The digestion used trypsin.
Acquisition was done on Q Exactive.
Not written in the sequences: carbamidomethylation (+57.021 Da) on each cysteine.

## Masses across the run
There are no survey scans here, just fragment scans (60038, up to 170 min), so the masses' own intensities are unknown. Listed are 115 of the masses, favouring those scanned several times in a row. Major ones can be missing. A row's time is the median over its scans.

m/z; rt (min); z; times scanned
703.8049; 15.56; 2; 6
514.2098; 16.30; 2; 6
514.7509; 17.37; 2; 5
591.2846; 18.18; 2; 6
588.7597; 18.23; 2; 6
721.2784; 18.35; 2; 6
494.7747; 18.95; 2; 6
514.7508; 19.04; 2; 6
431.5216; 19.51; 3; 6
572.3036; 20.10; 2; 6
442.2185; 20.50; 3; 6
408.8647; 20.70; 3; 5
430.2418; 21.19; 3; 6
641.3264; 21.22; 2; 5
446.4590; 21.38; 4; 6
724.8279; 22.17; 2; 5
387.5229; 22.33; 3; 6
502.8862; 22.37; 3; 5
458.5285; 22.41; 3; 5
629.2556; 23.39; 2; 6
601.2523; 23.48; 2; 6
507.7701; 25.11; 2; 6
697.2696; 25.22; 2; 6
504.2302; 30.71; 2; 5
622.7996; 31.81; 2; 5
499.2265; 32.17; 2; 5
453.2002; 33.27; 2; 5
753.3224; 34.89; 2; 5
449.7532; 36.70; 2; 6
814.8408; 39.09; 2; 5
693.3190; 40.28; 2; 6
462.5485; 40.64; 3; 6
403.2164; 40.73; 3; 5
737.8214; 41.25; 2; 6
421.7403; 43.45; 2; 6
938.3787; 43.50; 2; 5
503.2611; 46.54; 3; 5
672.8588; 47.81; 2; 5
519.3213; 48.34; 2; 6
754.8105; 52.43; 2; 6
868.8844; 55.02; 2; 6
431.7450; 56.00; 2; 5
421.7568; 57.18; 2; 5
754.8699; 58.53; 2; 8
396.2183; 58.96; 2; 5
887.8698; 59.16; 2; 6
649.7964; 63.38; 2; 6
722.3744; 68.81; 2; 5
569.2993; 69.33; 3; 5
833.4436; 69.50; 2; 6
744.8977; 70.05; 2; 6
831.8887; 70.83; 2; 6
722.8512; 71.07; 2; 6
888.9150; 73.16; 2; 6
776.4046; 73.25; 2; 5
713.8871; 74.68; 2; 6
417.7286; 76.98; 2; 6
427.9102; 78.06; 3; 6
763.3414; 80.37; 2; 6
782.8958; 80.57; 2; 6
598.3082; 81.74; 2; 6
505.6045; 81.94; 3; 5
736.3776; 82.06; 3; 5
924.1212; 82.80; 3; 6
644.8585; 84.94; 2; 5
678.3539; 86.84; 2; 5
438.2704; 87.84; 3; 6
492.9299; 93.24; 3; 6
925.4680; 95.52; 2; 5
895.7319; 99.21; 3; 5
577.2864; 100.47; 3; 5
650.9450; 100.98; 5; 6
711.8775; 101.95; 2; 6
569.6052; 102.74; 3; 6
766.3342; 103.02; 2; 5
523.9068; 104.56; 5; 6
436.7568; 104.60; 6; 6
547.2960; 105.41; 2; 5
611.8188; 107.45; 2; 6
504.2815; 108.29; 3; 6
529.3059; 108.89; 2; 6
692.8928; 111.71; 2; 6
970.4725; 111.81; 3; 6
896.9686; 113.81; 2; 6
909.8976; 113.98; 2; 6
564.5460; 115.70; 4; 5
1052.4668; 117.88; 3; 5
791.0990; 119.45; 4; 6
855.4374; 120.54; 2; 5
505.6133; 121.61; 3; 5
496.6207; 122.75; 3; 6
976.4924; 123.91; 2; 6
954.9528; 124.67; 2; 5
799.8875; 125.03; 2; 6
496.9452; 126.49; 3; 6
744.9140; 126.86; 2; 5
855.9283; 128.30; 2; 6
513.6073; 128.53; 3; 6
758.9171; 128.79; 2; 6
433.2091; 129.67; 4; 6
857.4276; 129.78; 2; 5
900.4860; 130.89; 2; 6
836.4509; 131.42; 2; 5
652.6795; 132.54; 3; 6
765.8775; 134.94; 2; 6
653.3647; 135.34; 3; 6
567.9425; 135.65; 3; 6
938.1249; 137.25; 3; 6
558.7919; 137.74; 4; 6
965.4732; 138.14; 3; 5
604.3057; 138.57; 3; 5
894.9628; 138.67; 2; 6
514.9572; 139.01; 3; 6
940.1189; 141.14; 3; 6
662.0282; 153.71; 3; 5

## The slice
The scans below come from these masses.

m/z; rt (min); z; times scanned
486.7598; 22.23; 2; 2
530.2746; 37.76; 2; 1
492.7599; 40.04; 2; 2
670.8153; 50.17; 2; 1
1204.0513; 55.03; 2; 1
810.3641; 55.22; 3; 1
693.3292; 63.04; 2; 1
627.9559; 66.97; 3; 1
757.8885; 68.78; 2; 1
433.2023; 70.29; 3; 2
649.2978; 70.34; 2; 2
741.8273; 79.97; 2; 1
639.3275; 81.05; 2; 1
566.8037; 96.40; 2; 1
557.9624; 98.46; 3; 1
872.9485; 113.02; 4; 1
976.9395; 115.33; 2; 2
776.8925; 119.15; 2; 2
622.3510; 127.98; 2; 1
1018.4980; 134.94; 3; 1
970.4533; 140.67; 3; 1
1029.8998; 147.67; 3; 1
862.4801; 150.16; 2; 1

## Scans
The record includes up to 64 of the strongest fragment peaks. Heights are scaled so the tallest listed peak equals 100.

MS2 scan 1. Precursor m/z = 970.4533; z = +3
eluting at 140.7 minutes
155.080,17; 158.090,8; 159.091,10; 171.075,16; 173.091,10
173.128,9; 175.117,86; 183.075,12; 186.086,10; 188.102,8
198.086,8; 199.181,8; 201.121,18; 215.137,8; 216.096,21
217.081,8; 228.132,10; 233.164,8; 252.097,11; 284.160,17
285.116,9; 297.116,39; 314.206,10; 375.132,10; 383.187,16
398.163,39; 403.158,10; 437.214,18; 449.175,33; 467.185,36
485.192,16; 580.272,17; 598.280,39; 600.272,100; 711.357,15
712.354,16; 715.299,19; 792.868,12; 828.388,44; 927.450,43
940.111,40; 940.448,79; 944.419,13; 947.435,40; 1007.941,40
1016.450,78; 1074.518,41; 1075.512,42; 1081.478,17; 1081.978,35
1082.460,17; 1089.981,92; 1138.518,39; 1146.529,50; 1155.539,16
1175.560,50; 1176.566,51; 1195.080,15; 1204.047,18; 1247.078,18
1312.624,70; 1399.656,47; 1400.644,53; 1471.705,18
Proposed peptide: EANTSLLFGSSSENASHTFVLDYFDR as its M+2 isotope (0.99)
Matched peaks:
m/z 600.272: y4+
m/z 1089.981: y19++
m/z 175.117: y1+
m/z 1016.450: y18++
m/z 1312.624: y10+
m/z 1176.566: y9+ 13C
m/z 1146.529: y20++
m/z 1175.560: y9+
m/z 1399.656: y11+
m/z 828.388: y6+
m/z 927.450: y7+
m/z 1075.512: y8+ 13C
m/z 1074.518: y8+
m/z 1007.941: y18-NH3++
m/z 297.116: b3-H2O+
m/z 598.280: b6-H2O+
m/z 398.163: b4-H2O+
m/z 1081.978: y19-NH3++ 13C
m/z 216.096: internal-NT
m/z 715.299: y5+
m/z 201.121: internal-SL
m/z 437.214: y3+
m/z 1081.478: y19-NH3++
m/z 712.354: b7-H2O+ 13C
m/z 485.192: b5-H2O+
m/z 711.357: b7-H2O+
m/z 944.419: y16++
m/z 792.868: y13++
m/z 183.075: b2-H2O+
m/z 314.206: internal-SLL
m/z 186.086: internal-AN
m/z 173.091: a2+
m/z 173.128: internal-SL-CO
m/z 188.102: internal-NT-CO
m/z 158.090: y1-NH3+
m/z 217.081: internal-SE
m/z 198.086: internal-NT-H2O

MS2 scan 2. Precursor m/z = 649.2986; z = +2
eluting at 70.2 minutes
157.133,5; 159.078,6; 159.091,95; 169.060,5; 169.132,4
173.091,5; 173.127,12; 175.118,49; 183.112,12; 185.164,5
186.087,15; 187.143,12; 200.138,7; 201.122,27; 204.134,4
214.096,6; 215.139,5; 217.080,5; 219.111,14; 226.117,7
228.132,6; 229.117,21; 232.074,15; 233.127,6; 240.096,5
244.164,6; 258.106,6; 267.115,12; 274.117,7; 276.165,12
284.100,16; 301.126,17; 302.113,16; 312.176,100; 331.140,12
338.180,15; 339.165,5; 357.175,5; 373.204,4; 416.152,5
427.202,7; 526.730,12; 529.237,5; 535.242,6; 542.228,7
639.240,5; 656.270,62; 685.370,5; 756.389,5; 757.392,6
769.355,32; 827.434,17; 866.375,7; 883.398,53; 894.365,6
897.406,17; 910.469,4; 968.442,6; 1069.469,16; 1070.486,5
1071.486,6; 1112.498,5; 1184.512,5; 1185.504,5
Proposed peptide: LDWNINDDHR (0.99)
Matched peaks:
m/z 312.176: y2+
m/z 159.091: immonium W
m/z 656.270: y5+
m/z 883.398: y7+
m/z 175.118: y1+
m/z 769.355: y6+
m/z 201.122: a2+
m/z 229.117: b2+
m/z 301.126: internal-WN
m/z 302.113: internal-DW
m/z 1069.469: y8+
m/z 526.730: y8-NH3++
m/z 427.202: y3+
m/z 866.375: y7-NH3+
m/z 542.228: y4+
m/z 274.117: internal-DW-CO
m/z 200.138: internal-NI-CO
m/z 535.242: y8++
m/z 228.132: internal-NI
m/z 529.237: b4+
m/z 639.240: y5-NH3+
m/z 416.152: internal-DWN

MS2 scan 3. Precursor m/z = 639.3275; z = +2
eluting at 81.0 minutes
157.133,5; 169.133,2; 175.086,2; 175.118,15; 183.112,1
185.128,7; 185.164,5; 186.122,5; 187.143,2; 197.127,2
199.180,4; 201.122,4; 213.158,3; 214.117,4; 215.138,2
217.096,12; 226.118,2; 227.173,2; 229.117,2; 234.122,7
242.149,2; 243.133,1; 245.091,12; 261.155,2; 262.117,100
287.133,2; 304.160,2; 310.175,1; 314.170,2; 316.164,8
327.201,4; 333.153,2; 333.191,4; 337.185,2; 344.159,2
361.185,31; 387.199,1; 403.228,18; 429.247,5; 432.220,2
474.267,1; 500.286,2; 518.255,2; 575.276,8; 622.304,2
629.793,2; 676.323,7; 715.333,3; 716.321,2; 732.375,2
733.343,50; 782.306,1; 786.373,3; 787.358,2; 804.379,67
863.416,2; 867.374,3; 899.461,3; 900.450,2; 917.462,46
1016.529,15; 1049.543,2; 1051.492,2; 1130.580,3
Proposed peptide: FNVLAGTGDVER (0.99)
Matched peaks:
m/z 262.117: b2+
m/z 804.379: y8+
m/z 733.343: y7+
m/z 917.462: y9+
m/z 361.185: b3+
m/z 403.228: y3+
m/z 1016.529: y10+
m/z 175.118: y1+
m/z 245.091: b2-NH3+
m/z 575.276: y5+
m/z 185.128: internal-LA
m/z 676.323: y6+
m/z 234.122: a2+
m/z 186.122: internal-NV-CO
m/z 185.164: internal-VL-CO
m/z 157.133: internal-LA-CO
m/z 214.117: internal-NV
m/z 327.201: internal-NVL
m/z 333.191: a3+
m/z 201.122: internal-VE-CO
m/z 213.158: internal-VL
m/z 786.373: y8-H2O+
m/z 715.333: y7-H2O+
m/z 899.461: y9-H2O+
m/z 1130.580: y11+
m/z 716.321: y7-NH3+
m/z 787.358: y8-NH3+
m/z 344.159: b3-NH3+
m/z 242.149: internal-LAG
m/z 287.133: y2-NH3+
m/z 304.160: y2+
m/z 518.255: y4+
m/z 229.117: internal-VE
m/z 474.267: b4+

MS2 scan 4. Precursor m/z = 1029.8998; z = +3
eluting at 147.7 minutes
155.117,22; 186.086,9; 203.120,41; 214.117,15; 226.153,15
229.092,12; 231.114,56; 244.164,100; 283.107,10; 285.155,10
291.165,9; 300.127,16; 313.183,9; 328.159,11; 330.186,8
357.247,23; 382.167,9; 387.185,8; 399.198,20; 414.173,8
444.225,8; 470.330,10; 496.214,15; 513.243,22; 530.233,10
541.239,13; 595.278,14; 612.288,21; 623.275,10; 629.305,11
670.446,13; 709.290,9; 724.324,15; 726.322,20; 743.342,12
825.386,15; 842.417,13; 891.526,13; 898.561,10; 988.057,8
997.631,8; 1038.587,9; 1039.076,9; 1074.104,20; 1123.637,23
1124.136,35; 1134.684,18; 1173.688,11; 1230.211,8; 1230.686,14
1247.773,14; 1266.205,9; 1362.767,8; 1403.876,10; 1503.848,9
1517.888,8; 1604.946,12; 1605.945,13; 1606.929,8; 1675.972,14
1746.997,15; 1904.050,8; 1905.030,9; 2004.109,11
Proposed peptide: VMVNNANVVATDIAASNGVIHVIDTVLLPK (0.99)
Matched peaks:
m/z 244.164: y2+
m/z 231.114: b2+
m/z 203.120: a2+
m/z 1124.136: y22++ 13C
m/z 357.247: y3+
m/z 1123.637: y22++
m/z 612.288: b6-NH3+
m/z 399.198: internal-VNNA
m/z 726.322: b7-NH3+
m/z 1074.104: y21++
m/z 1134.684: y10+
m/z 300.127: internal-NNA
m/z 825.386: b8-NH3+
m/z 226.153: y2-H2O+
m/z 1746.997: y17+
m/z 214.117: internal-VN
m/z 1247.773: y11+
m/z 1675.972: y16+
m/z 541.239: b5-NH3+
m/z 842.417: b8+
m/z 1605.945: y15+ 13C
m/z 670.446: y6+
m/z 743.342: b7+
m/z 229.092: internal-NN
m/z 1604.946: y15+
m/z 328.159: internal-VNN
m/z 629.305: b6+
m/z 898.561: y8+
m/z 285.155: internal-ANV
m/z 470.330: y4+
m/z 1403.876: y13+
m/z 1038.587: y20++
m/z 186.086: internal-NA
m/z 988.057: y19++
m/z 414.173: internal-NNAN
m/z 1230.211: y24++
m/z 387.185: internal-VATD
m/z 330.186: b3+
m/z 997.631: y9+
m/z 1517.888: y14+
m/z 444.225: b4+

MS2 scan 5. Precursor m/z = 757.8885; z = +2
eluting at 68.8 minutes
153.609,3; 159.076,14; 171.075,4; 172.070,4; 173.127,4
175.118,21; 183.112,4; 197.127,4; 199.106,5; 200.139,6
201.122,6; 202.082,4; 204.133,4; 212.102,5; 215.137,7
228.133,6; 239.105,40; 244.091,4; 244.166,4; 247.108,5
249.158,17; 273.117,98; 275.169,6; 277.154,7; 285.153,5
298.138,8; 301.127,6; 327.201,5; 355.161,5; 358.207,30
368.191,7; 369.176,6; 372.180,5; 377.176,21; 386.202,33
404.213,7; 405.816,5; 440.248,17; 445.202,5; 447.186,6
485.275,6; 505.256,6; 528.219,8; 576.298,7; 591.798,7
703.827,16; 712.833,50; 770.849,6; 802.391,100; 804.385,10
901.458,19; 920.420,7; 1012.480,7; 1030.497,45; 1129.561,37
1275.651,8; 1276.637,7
Proposed peptide: TGNLVEVPEATEAGK (0.99)
Matched peaks:
m/z 802.391: y8+
m/z 273.117: b3+
m/z 1030.497: y10+
m/z 1129.561: y11+
m/z 386.202: b4+
m/z 358.207: a4+
m/z 901.458: y9+
m/z 159.076: b2+
m/z 298.138: internal-PEA
m/z 404.213: y4+
m/z 576.298: y6+
m/z 1012.480: y10-H2O+
m/z 368.191: b4-H2O+
m/z 200.139: internal-NL-CO
m/z 369.176: b4-NH3+
m/z 485.275: b5+
m/z 228.133: internal-NL
m/z 505.256: y5+
m/z 275.169: y3+
m/z 327.201: internal-NLV
m/z 285.153: internal-GNL
m/z 204.133: y2+
m/z 197.127: internal-VP
m/z 172.070: internal-GN

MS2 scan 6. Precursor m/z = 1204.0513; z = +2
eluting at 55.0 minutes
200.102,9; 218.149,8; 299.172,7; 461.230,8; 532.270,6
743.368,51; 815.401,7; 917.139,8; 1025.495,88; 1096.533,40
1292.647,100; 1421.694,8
Proposed peptide: GAAVADDEEEGAPVAPNAPNAAGDAK (0.90)
Matched peaks:
m/z 1292.647: y14+
m/z 1025.495: y11+
m/z 743.368: y8+
m/z 1096.533: y12+
m/z 200.102: b3+
m/z 218.149: y2+
m/z 461.230: y5+
m/z 299.172: b4+
m/z 532.270: y6+

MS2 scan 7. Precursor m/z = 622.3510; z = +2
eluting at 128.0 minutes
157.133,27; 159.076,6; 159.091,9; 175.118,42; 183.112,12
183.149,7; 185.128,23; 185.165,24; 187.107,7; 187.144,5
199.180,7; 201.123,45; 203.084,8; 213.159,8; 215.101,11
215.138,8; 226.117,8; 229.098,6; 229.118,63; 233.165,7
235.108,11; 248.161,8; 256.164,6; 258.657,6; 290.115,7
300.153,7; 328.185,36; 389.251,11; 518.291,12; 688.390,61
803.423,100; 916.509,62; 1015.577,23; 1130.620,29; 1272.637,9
Proposed peptide: LDVLDGLETLR (0.99)
Matched peaks:
m/z 803.423: y7+
m/z 229.118: b2+
m/z 916.509: y8+
m/z 688.390: y6+
m/z 201.123: a2+
m/z 175.118: y1+
m/z 328.185: b3+
m/z 185.165: internal-VL-CO
m/z 1015.577: y9+
m/z 518.291: y4+
m/z 389.251: y3+
m/z 215.101: internal-DV
m/z 213.159: internal-VL
m/z 215.138: internal-TL
m/z 187.107: internal-DV-CO
m/z 300.153: internal-GLE
m/z 187.144: internal-TL-CO

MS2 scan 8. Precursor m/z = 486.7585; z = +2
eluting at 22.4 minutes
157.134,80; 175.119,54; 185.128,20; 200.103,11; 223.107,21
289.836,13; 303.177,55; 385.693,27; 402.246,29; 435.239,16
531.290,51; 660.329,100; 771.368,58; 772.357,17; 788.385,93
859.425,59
Proposed peptide: LAQEEVQR (0.99)
Matched peaks:
m/z 660.329: y5+
m/z 788.385: y6+
m/z 157.134: a2+
m/z 859.425: y7+
m/z 771.368: y6-NH3+
m/z 303.177: y2+
m/z 175.119: y1+
m/z 531.290: y4+
m/z 402.246: y3+
m/z 385.693: y6-H2O++
m/z 185.128: b2+
m/z 200.103: internal-AQ

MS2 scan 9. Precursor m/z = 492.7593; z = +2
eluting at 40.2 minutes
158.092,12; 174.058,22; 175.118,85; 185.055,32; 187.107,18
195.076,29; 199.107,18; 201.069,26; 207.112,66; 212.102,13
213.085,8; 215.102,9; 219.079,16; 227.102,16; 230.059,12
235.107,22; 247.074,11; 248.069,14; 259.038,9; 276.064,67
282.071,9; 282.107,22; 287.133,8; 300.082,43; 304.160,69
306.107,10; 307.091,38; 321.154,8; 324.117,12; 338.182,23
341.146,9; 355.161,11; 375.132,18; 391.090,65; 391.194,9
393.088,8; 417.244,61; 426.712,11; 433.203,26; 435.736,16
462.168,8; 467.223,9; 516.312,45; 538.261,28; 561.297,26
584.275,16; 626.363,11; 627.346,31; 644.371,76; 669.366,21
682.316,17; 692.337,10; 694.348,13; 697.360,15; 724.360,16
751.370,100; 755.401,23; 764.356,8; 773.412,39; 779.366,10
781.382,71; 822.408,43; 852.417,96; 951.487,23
Proposed peptide: NPEQVIER (0.99)
Matched peaks:
m/z 175.118: y1+
m/z 644.371: y5+
m/z 304.160: y2+
m/z 417.244: y3+
m/z 516.312: y4+
m/z 773.412: y6+
m/z 627.346: y5-NH3+
m/z 195.076: b2-NH3+
m/z 755.401: y6-H2O+
m/z 435.736: y7++
m/z 212.102: b2+
m/z 324.117: b3-NH3+
m/z 158.092: y1-NH3+
m/z 355.161: internal-PEQ
m/z 626.363: y5-H2O+
m/z 341.146: b3+
m/z 287.133: y2-NH3+

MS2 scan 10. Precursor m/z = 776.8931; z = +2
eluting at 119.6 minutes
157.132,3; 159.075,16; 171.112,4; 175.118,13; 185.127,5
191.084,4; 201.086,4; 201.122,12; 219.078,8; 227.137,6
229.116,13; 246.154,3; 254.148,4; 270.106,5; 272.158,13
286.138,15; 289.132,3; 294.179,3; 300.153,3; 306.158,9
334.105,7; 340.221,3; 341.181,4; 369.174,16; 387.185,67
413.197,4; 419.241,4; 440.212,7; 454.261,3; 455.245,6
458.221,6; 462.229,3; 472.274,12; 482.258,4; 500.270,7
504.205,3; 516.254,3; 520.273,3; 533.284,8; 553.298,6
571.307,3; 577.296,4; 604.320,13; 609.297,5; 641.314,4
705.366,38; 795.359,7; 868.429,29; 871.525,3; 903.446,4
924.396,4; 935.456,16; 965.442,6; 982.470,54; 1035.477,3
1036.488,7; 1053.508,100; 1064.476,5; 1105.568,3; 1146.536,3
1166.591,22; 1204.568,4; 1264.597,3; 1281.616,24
Proposed peptide: TGLDIANYTANIMR (0.99)
Matched peaks:
m/z 1053.508: y9+
m/z 387.185: b4+
m/z 982.470: y8+
m/z 705.366: y6+
m/z 868.429: y7+
m/z 1281.616: y11+
m/z 1166.591: y10+
m/z 369.174: b4-H2O+
m/z 159.075: b2+
m/z 286.138: internal-GLD
m/z 272.158: b3+
m/z 604.320: y5+
m/z 175.118: y1+
m/z 229.116: internal-LD
m/z 472.274: a5+
m/z 201.122: internal-LD-CO
m/z 306.158: y2+
m/z 533.284: y4+
m/z 1036.488: y9-NH3+
m/z 500.270: b5+
m/z 965.442: y8-NH3+
m/z 553.298: b6-H2O+
m/z 185.127: internal-IA
m/z 254.148: b3-H2O+
m/z 171.112: internal-GL
m/z 482.258: b5-H2O+
m/z 419.241: y3+
m/z 641.314: y11++
m/z 289.132: y2-NH3+
m/z 571.307: b6+
m/z 516.254: y4-NH3+
m/z 462.229: internal-IANY
m/z 157.132: internal-IA-CO
m/z 300.153: internal-DIA
m/z 1264.597: y11-NH3+

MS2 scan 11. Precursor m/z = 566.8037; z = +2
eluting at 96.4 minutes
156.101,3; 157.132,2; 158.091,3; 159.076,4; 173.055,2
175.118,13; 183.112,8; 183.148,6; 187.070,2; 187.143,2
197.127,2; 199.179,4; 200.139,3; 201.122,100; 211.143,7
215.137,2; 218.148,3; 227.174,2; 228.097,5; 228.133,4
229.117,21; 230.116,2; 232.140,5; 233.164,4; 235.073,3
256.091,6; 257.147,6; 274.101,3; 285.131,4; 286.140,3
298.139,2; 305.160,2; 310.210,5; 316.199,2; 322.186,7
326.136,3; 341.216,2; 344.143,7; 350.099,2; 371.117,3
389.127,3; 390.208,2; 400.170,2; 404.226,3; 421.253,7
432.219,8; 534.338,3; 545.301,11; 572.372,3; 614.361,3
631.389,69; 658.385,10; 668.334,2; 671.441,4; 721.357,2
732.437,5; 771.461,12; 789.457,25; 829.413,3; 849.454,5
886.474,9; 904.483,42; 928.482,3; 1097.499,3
Proposed peptide: DLDGTPIVFR (0.99)
Matched peaks:
m/z 201.122: a2+
m/z 631.389: y5+
m/z 904.483: y8+
m/z 789.457: y7+
m/z 229.117: b2+
m/z 175.118: y1+
m/z 886.474: y8-H2O+
m/z 211.143: internal-PI
m/z 322.186: y2+
m/z 421.253: y3+
m/z 344.143: b3+
m/z 183.148: internal-PI-CO
m/z 256.091: internal-DGT-H2O
m/z 732.437: y6+
m/z 310.210: internal-PIV
m/z 159.076: internal-GT
m/z 274.101: internal-DGT
m/z 534.338: y4+
m/z 614.361: y5-NH3+
m/z 158.091: y1-NH3+
m/z 326.136: b3-H2O+
m/z 286.140: internal-LDG
m/z 404.226: y3-NH3+
m/z 316.199: y5++
m/z 305.160: y2-NH3+
m/z 173.055: internal-DG

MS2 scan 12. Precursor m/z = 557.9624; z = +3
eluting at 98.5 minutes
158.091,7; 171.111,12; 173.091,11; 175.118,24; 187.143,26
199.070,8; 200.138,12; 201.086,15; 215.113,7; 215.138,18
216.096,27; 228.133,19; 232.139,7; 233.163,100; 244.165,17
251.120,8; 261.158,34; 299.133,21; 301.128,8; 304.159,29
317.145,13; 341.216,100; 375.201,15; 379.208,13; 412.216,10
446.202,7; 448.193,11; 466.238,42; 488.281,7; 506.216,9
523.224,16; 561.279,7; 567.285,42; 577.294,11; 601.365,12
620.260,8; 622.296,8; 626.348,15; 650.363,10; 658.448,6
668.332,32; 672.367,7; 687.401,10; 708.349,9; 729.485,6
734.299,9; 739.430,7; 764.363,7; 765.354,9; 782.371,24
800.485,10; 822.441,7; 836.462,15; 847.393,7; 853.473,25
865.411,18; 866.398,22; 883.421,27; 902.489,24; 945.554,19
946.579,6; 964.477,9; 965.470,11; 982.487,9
Proposed peptide: IFSQTLVTNTTSFGR (0.99)
Matched peaks:
m/z 233.163: a2+
m/z 567.285: y5+
m/z 466.238: y4+
m/z 261.158: b2+
m/z 668.332: y6+
m/z 883.421: y8+
m/z 216.096: internal-SQ
m/z 187.143: internal-TL-CO
m/z 175.118: y1+
m/z 782.371: y7+
m/z 866.398: y8-NH3+
m/z 299.133: internal-SQT-H2O
m/z 865.411: y8-H2O+
m/z 215.138: internal-TL
m/z 379.208: y3+
m/z 317.145: internal-SQT
m/z 965.470: y9-NH3+
m/z 577.294: b5+
m/z 982.487: y9+
m/z 765.354: y7-NH3+
m/z 964.477: y9-H2O+
m/z 232.139: y2+
m/z 672.367: b6-H2O+
m/z 158.091: y1-NH3+
m/z 764.363: y7-H2O+
m/z 215.113: y2-NH3+

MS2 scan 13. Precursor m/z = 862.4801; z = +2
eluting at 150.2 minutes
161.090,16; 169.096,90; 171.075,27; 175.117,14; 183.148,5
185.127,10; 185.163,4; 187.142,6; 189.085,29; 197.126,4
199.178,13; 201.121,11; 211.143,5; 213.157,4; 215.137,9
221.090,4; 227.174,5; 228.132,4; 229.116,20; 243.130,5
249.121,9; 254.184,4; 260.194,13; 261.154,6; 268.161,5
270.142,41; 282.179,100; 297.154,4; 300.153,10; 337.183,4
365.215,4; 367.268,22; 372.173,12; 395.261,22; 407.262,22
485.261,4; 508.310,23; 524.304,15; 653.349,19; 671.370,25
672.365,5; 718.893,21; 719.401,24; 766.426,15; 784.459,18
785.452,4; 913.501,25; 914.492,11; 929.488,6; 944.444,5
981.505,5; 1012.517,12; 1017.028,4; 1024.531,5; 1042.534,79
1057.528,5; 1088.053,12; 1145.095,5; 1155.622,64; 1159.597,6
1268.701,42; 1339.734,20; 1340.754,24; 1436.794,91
Proposed peptide: TSVPALIEELYTFLK (0.99)
Matched peaks:
m/z 282.179: internal-PAL
m/z 1436.794: y12+
m/z 169.096: internal-PA
m/z 1042.534: y8+
m/z 1155.622: y9+
m/z 1268.701: y10+
m/z 270.142: b3-H2O+
m/z 189.085: b2+
m/z 171.075: b2-H2O+
m/z 913.501: y7+
m/z 671.370: y5+
m/z 719.401: y12++ 13C
m/z 508.310: y4+
m/z 395.261: internal-PALI
m/z 407.262: y3+
m/z 718.893: y12++
m/z 1339.734: y11+
m/z 653.349: internal-PALIEE
m/z 784.459: y6+
m/z 161.090: a2+
m/z 524.304: internal-PALIE
m/z 199.178: internal-LI-CO
m/z 260.194: y2+
m/z 372.173: internal-IEE
m/z 185.127: internal-AL
m/z 215.137: internal-IE-CO
m/z 249.121: internal-TF
m/z 1024.531: y8-H2O+
m/z 227.174: internal-LI
m/z 268.161: internal-VPA
m/z 243.130: internal-IE
m/z 197.126: internal-VP

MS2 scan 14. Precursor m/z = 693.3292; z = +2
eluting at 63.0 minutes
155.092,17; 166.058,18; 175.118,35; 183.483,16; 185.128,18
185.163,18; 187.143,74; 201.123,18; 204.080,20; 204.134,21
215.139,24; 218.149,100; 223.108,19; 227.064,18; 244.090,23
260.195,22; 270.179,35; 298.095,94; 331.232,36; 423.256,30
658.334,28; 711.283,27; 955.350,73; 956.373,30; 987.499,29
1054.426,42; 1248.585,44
Proposed peptide: HCANDIDEVLAK as its M+1 isotope (0.80)
Matched peaks:
m/z 218.149: y2+
m/z 298.095: b2+
m/z 955.350: b8+
m/z 1054.426: b9+
m/z 331.232: y3+
m/z 711.283: b6+
m/z 185.128: internal-LA
m/z 201.123: y2-NH3+

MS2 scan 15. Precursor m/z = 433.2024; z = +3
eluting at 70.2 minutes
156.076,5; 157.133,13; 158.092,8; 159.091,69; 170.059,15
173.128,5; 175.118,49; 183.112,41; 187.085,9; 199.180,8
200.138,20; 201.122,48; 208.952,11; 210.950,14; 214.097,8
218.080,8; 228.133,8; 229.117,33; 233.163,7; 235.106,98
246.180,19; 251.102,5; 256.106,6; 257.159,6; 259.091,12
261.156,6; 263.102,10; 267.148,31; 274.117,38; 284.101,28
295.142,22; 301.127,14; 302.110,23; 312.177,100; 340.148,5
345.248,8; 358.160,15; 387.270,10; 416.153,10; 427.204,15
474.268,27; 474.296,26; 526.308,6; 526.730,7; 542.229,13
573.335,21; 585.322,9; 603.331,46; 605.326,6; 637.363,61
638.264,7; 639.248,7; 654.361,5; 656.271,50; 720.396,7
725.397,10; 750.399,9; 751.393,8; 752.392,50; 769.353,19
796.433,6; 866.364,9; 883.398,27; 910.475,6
The same neutral mass as scan 2, in a different charge state and at about the same time. The peaks in common include scan 2's b2+, y1+, y2+, y3+, y4+, y5+, y6+ and y7+.
Proposed peptide: LDWNINDDHR (0.99)
Matched peaks:
m/z 312.177: y2+
m/z 159.091: immonium W
m/z 656.271: y5+
m/z 175.118: y1+
m/z 201.122: a2+
m/z 229.117: b2+
m/z 883.398: y7+
m/z 769.353: y6+
m/z 427.204: y3+
m/z 542.229: y4+
m/z 416.153: internal-DWN
m/z 263.102: y4-NH3++
m/z 866.364: y7-NH3+
m/z 158.092: y1-NH3+
m/z 639.248: y5-NH3+
m/z 526.730: y8-NH3++
m/z 638.264: y5-H2O+

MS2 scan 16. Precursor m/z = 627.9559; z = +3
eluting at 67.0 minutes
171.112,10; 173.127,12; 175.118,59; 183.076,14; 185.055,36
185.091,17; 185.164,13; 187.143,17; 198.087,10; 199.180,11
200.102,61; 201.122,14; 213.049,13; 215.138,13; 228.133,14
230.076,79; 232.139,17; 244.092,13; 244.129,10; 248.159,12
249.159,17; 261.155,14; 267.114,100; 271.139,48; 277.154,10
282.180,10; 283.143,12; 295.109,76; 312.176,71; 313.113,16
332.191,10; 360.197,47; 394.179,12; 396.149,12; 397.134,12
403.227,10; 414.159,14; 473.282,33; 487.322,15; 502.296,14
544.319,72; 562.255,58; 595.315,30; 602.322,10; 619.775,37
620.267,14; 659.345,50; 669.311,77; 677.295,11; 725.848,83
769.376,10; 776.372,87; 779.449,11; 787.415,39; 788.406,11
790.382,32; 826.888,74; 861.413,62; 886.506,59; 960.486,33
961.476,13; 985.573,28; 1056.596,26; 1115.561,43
Proposed peptide: DNTTLVDGAGEQDAIQGR, carrying a sodium ion in place of a proton (+21.982 Da) at an undetermined site (0.90)
Matched peaks:
m/z 776.372: y15++
m/z 725.848: y14++
m/z 230.076: b2+
m/z 669.311: y13++
m/z 826.888: y16++
m/z 544.319: y5+
m/z 175.118: y1+
m/z 562.255: y11++
m/z 659.345: y6+
m/z 360.197: y3+
m/z 787.415: y7+
m/z 619.775: y12++
m/z 473.282: y4+
m/z 232.139: y2+
m/z 187.143: internal-TL-CO
m/z 313.113: b3-H2O+
m/z 414.159: b4-H2O+
m/z 215.138: internal-TL
m/z 213.049: b2-NH3+
m/z 244.092: internal-QD

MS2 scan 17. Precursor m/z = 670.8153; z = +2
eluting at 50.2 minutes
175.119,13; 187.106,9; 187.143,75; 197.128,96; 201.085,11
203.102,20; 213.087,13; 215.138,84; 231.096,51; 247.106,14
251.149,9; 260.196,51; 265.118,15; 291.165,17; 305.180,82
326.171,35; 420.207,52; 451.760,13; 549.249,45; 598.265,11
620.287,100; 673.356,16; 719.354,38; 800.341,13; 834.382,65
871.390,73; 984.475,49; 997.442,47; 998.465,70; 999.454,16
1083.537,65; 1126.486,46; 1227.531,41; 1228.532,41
Proposed peptide: ITEYDVAEDGTK (0.99)
Matched peaks:
m/z 620.287: y6+
m/z 197.128: b2-H2O+
m/z 215.138: b2+
m/z 305.180: y3+
m/z 187.143: a2+
m/z 834.382: y8+
m/z 420.207: y4+
m/z 231.096: internal-TE
m/z 997.442: y9+
m/z 1126.486: y10+
m/z 549.249: y5+
m/z 1228.532: y11+ 13C
m/z 1227.531: y11+
m/z 719.354: y7+
m/z 326.171: b3-H2O+
m/z 203.102: internal-TE-CO
m/z 213.087: internal-TE-H2O
m/z 201.085: internal-AE

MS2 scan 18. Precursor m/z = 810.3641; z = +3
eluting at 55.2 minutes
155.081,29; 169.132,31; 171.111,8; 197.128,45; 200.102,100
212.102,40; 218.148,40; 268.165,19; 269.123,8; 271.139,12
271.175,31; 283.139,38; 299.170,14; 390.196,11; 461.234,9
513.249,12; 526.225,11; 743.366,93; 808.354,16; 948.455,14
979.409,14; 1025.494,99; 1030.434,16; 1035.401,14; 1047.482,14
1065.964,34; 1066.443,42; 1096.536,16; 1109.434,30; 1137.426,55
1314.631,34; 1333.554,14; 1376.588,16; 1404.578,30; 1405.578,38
Proposed peptide: GAAVADDEEEGAPVAPNAPNAAGDAK, carrying a sodium ion in place of a proton (+21.982 Da) at an undetermined site (0.40)
Matched peaks:
m/z 200.102: b3+
m/z 1025.494: y11+
m/z 743.366: y8+
m/z 1137.426: b12+
m/z 197.128: internal-PV
m/z 212.102: internal-PN
m/z 218.148: y2+
m/z 283.139: internal-APN
m/z 1405.578: b15+ 13C
m/z 1065.964: y22++
m/z 271.175: a4+
m/z 169.132: internal-PV-CO
m/z 1109.434: a12+
m/z 1404.578: b15+
m/z 268.165: internal-APV
m/z 1096.536: y12+
m/z 1376.588: a15+
m/z 1030.434: y21++
m/z 299.170: b4+
m/z 1333.554: b14+
m/z 513.249: y11++
m/z 390.196: y4+
m/z 526.225: internal-PNAAGD
m/z 461.234: y5+
m/z 171.111: internal-AV

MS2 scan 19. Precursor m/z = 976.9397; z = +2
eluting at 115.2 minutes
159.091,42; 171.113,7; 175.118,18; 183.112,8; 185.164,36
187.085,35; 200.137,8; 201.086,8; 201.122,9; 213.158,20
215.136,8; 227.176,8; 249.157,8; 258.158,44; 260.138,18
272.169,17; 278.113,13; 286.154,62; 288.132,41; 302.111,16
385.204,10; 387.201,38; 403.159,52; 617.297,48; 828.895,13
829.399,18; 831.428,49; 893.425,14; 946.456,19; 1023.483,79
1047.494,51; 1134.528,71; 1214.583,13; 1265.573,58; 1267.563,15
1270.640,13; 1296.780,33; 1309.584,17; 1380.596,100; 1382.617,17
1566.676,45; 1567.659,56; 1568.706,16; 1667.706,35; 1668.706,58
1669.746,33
Proposed peptide: none found

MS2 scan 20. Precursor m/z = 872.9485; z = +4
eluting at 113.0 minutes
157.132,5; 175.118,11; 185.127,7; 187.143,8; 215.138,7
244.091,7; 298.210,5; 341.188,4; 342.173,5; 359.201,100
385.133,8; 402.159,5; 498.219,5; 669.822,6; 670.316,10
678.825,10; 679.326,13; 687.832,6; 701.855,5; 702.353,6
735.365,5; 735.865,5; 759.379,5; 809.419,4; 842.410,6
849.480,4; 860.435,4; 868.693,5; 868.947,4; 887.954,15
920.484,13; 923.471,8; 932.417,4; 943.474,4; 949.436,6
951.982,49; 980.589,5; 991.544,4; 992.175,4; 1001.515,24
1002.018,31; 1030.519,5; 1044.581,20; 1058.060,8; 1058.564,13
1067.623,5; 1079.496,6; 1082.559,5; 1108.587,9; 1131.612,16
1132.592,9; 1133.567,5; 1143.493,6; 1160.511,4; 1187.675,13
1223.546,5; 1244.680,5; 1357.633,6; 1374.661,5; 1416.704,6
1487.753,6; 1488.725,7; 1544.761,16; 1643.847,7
Proposed peptide: QDSAIYRDPNLTLVGAGTTLGGRPDYALVDPSR (0.90)
Matched peaks:
m/z 359.201: y3+
m/z 951.982: y19++
m/z 1002.018: y20++ 13C
m/z 1001.515: y20++
m/z 887.954: y17++
m/z 679.326: b12-NH3++
m/z 1058.564: y21++ 13C
m/z 920.484: y8+
m/z 175.118: y1+
m/z 678.825: b12-H2O++
m/z 1108.587: y22++
m/z 923.471: y18++
m/z 385.133: b4-NH3+
m/z 187.143: internal-LT-CO
m/z 1058.060: y21++
m/z 1643.847: b15+
m/z 185.127: internal-AI
m/z 215.138: internal-LT
m/z 244.091: b2+
m/z 687.832: b12++
m/z 702.353: y13++ 13C
m/z 1357.633: b12-NH3+
m/z 1487.753: b13+
m/z 949.436: b8+
m/z 1143.493: b10-NH3+
m/z 342.173: y3-NH3+
m/z 402.159: b4+
m/z 701.855: y13++
m/z 735.865: b13-NH3++
m/z 735.365: b13-H2O++
m/z 498.219: b5-NH3+
m/z 868.693: precursor-NH3++++
m/z 1082.559: y31+++
m/z 1374.661: b12+
m/z 157.132: internal-AI-CO
m/z 992.175: y28+++
m/z 341.188: y3-H2O+
m/z 932.417: b8-NH3+
m/z 943.474: y19-NH3++
m/z 868.947: precursor-NH3++++ 13C

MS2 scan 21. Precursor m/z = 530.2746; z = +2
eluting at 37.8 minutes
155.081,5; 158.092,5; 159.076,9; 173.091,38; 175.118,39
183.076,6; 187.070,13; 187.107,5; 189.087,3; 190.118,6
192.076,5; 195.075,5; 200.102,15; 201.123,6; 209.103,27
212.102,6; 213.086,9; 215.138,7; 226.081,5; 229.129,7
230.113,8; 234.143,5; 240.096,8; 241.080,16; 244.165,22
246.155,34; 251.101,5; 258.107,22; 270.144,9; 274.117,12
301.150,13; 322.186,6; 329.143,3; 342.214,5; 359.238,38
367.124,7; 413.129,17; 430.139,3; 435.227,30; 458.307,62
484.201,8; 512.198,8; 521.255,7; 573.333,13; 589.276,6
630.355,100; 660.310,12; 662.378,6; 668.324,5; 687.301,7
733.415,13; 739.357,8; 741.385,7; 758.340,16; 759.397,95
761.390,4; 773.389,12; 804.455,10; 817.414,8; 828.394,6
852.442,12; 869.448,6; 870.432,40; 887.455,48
Proposed peptide: TAQEGDVLAR (0.99)
Matched peaks:
m/z 630.355: y6+
m/z 759.397: y7+
m/z 458.307: y4+
m/z 887.455: y8+
m/z 870.432: y8-NH3+
m/z 175.118: y1+
m/z 359.238: y3+
m/z 173.091: b2+
m/z 246.155: y2+
m/z 435.227: y8-H2O++
m/z 258.107: internal-QE
m/z 200.102: internal-AQ
m/z 573.333: y5+
m/z 301.150: b3+
m/z 187.070: internal-EG
m/z 159.076: internal-EG-CO
m/z 230.113: internal-QE-CO
m/z 240.096: internal-QE-H2O
m/z 229.129: y2-NH3+
m/z 741.385: y7-H2O+
m/z 869.448: y8-H2O+
m/z 342.214: y3-NH3+
m/z 155.081: b2-H2O+
m/z 158.092: y1-NH3+
m/z 329.143: internal-AQE

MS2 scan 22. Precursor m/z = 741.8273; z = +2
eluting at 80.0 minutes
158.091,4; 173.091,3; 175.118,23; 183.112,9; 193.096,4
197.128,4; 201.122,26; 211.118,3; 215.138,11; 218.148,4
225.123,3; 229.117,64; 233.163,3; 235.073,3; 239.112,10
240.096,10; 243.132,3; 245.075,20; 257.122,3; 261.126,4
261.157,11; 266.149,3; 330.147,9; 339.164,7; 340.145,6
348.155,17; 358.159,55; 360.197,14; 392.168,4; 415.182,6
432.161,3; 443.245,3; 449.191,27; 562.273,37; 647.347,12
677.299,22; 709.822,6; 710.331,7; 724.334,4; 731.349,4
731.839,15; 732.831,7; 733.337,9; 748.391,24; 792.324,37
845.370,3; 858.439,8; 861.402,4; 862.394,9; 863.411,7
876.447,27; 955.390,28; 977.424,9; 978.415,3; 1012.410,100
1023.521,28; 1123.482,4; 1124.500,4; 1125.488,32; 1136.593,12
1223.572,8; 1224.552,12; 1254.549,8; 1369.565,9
Proposed peptide: no peptide assigned

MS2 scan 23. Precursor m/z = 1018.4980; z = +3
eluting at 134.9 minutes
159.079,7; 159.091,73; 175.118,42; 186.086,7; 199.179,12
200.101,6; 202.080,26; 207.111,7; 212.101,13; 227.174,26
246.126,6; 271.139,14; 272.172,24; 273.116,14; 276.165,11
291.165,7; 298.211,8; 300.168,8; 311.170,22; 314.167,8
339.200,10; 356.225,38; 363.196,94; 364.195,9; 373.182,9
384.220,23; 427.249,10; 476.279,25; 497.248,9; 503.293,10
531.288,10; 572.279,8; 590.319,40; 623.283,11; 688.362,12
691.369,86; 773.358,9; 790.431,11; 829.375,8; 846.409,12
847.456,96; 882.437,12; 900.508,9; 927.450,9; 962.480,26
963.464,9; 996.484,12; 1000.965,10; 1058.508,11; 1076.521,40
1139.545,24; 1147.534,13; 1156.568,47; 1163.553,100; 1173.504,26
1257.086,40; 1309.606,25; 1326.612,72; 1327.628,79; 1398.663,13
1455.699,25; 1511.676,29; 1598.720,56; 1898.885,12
Proposed peptide: GGVGLFSGGNPNVWISNAYSNDGVTNISTR (0.99)
Matched peaks:
m/z 1163.553: y11+
m/z 847.456: y8+
m/z 363.196: y3+
m/z 691.369: y6+
m/z 159.091: immonium W
m/z 1326.612: y12+
m/z 1598.720: y15+
m/z 1156.568: b13+
m/z 175.118: y1+
m/z 590.319: y5+
m/z 1076.521: y10+
m/z 356.225: a5+
m/z 1511.676: y14+
m/z 202.080: internal-SN
m/z 962.480: y9+
m/z 1309.606: y12-NH3+
m/z 476.279: y4+
m/z 1139.545: b13-NH3+
m/z 272.172: internal-WI-CO
m/z 384.220: b5+
m/z 311.170: internal-PNV
m/z 271.139: b4+
m/z 273.116: internal-SNA
m/z 212.101: internal-NP
m/z 846.409: b10+
m/z 790.431: y7+
m/z 1058.508: y10-H2O+
m/z 276.165: y2+
m/z 531.288: b6+
m/z 503.293: a6+
m/z 497.248: internal-PNVW
m/z 829.375: b10-NH3+
m/z 300.168: internal-WI
m/z 186.086: internal-NA

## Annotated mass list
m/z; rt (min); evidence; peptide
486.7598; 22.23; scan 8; LAQEEVQR
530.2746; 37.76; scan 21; TAQEGDVLAR
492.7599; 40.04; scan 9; NPEQVIER
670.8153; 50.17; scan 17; ITEYDVAEDGTK
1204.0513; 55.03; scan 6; GAAVADDEEEGAPVAPNAPNAAGDAK
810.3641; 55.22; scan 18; GAAVADDEEEGAPVAPNAPNAAGDAK plus a sodium ion in place of a proton (+21.982 Da), site not determined (only a guess)
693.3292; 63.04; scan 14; HCANDIDEVLAK as its M+1 isotope (uncertain)
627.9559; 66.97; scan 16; DNTTLVDGAGEQDAIQGR, carrying a sodium ion in place of a proton (+21.982 Da) at an undetermined site
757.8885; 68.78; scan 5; TGNLVEVPEATEAGK
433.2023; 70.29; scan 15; LDWNINDDHR
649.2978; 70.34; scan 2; LDWNINDDHR
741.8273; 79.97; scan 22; unassigned
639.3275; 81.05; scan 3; FNVLAGTGDVER
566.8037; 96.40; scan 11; DLDGTPIVFR
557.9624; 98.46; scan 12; IFSQTLVTNTTSFGR
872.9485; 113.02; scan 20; QDSAIYRDPNLTLVGAGTTLGGRPDYALVDPSR
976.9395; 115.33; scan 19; unassigned
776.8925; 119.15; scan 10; TGLDIANYTANIMR
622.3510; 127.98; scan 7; LDVLDGLETLR
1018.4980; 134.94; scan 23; GGVGLFSGGNPNVWISNAYSNDGVTNISTR
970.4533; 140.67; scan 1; EANTSLLFGSSSENASHTFVLDYFDR as its M+2 isotope
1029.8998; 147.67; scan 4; VMVNNANVVATDIAASNGVIHVIDTVLLPK
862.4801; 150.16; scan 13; TSVPALIEELYTFLK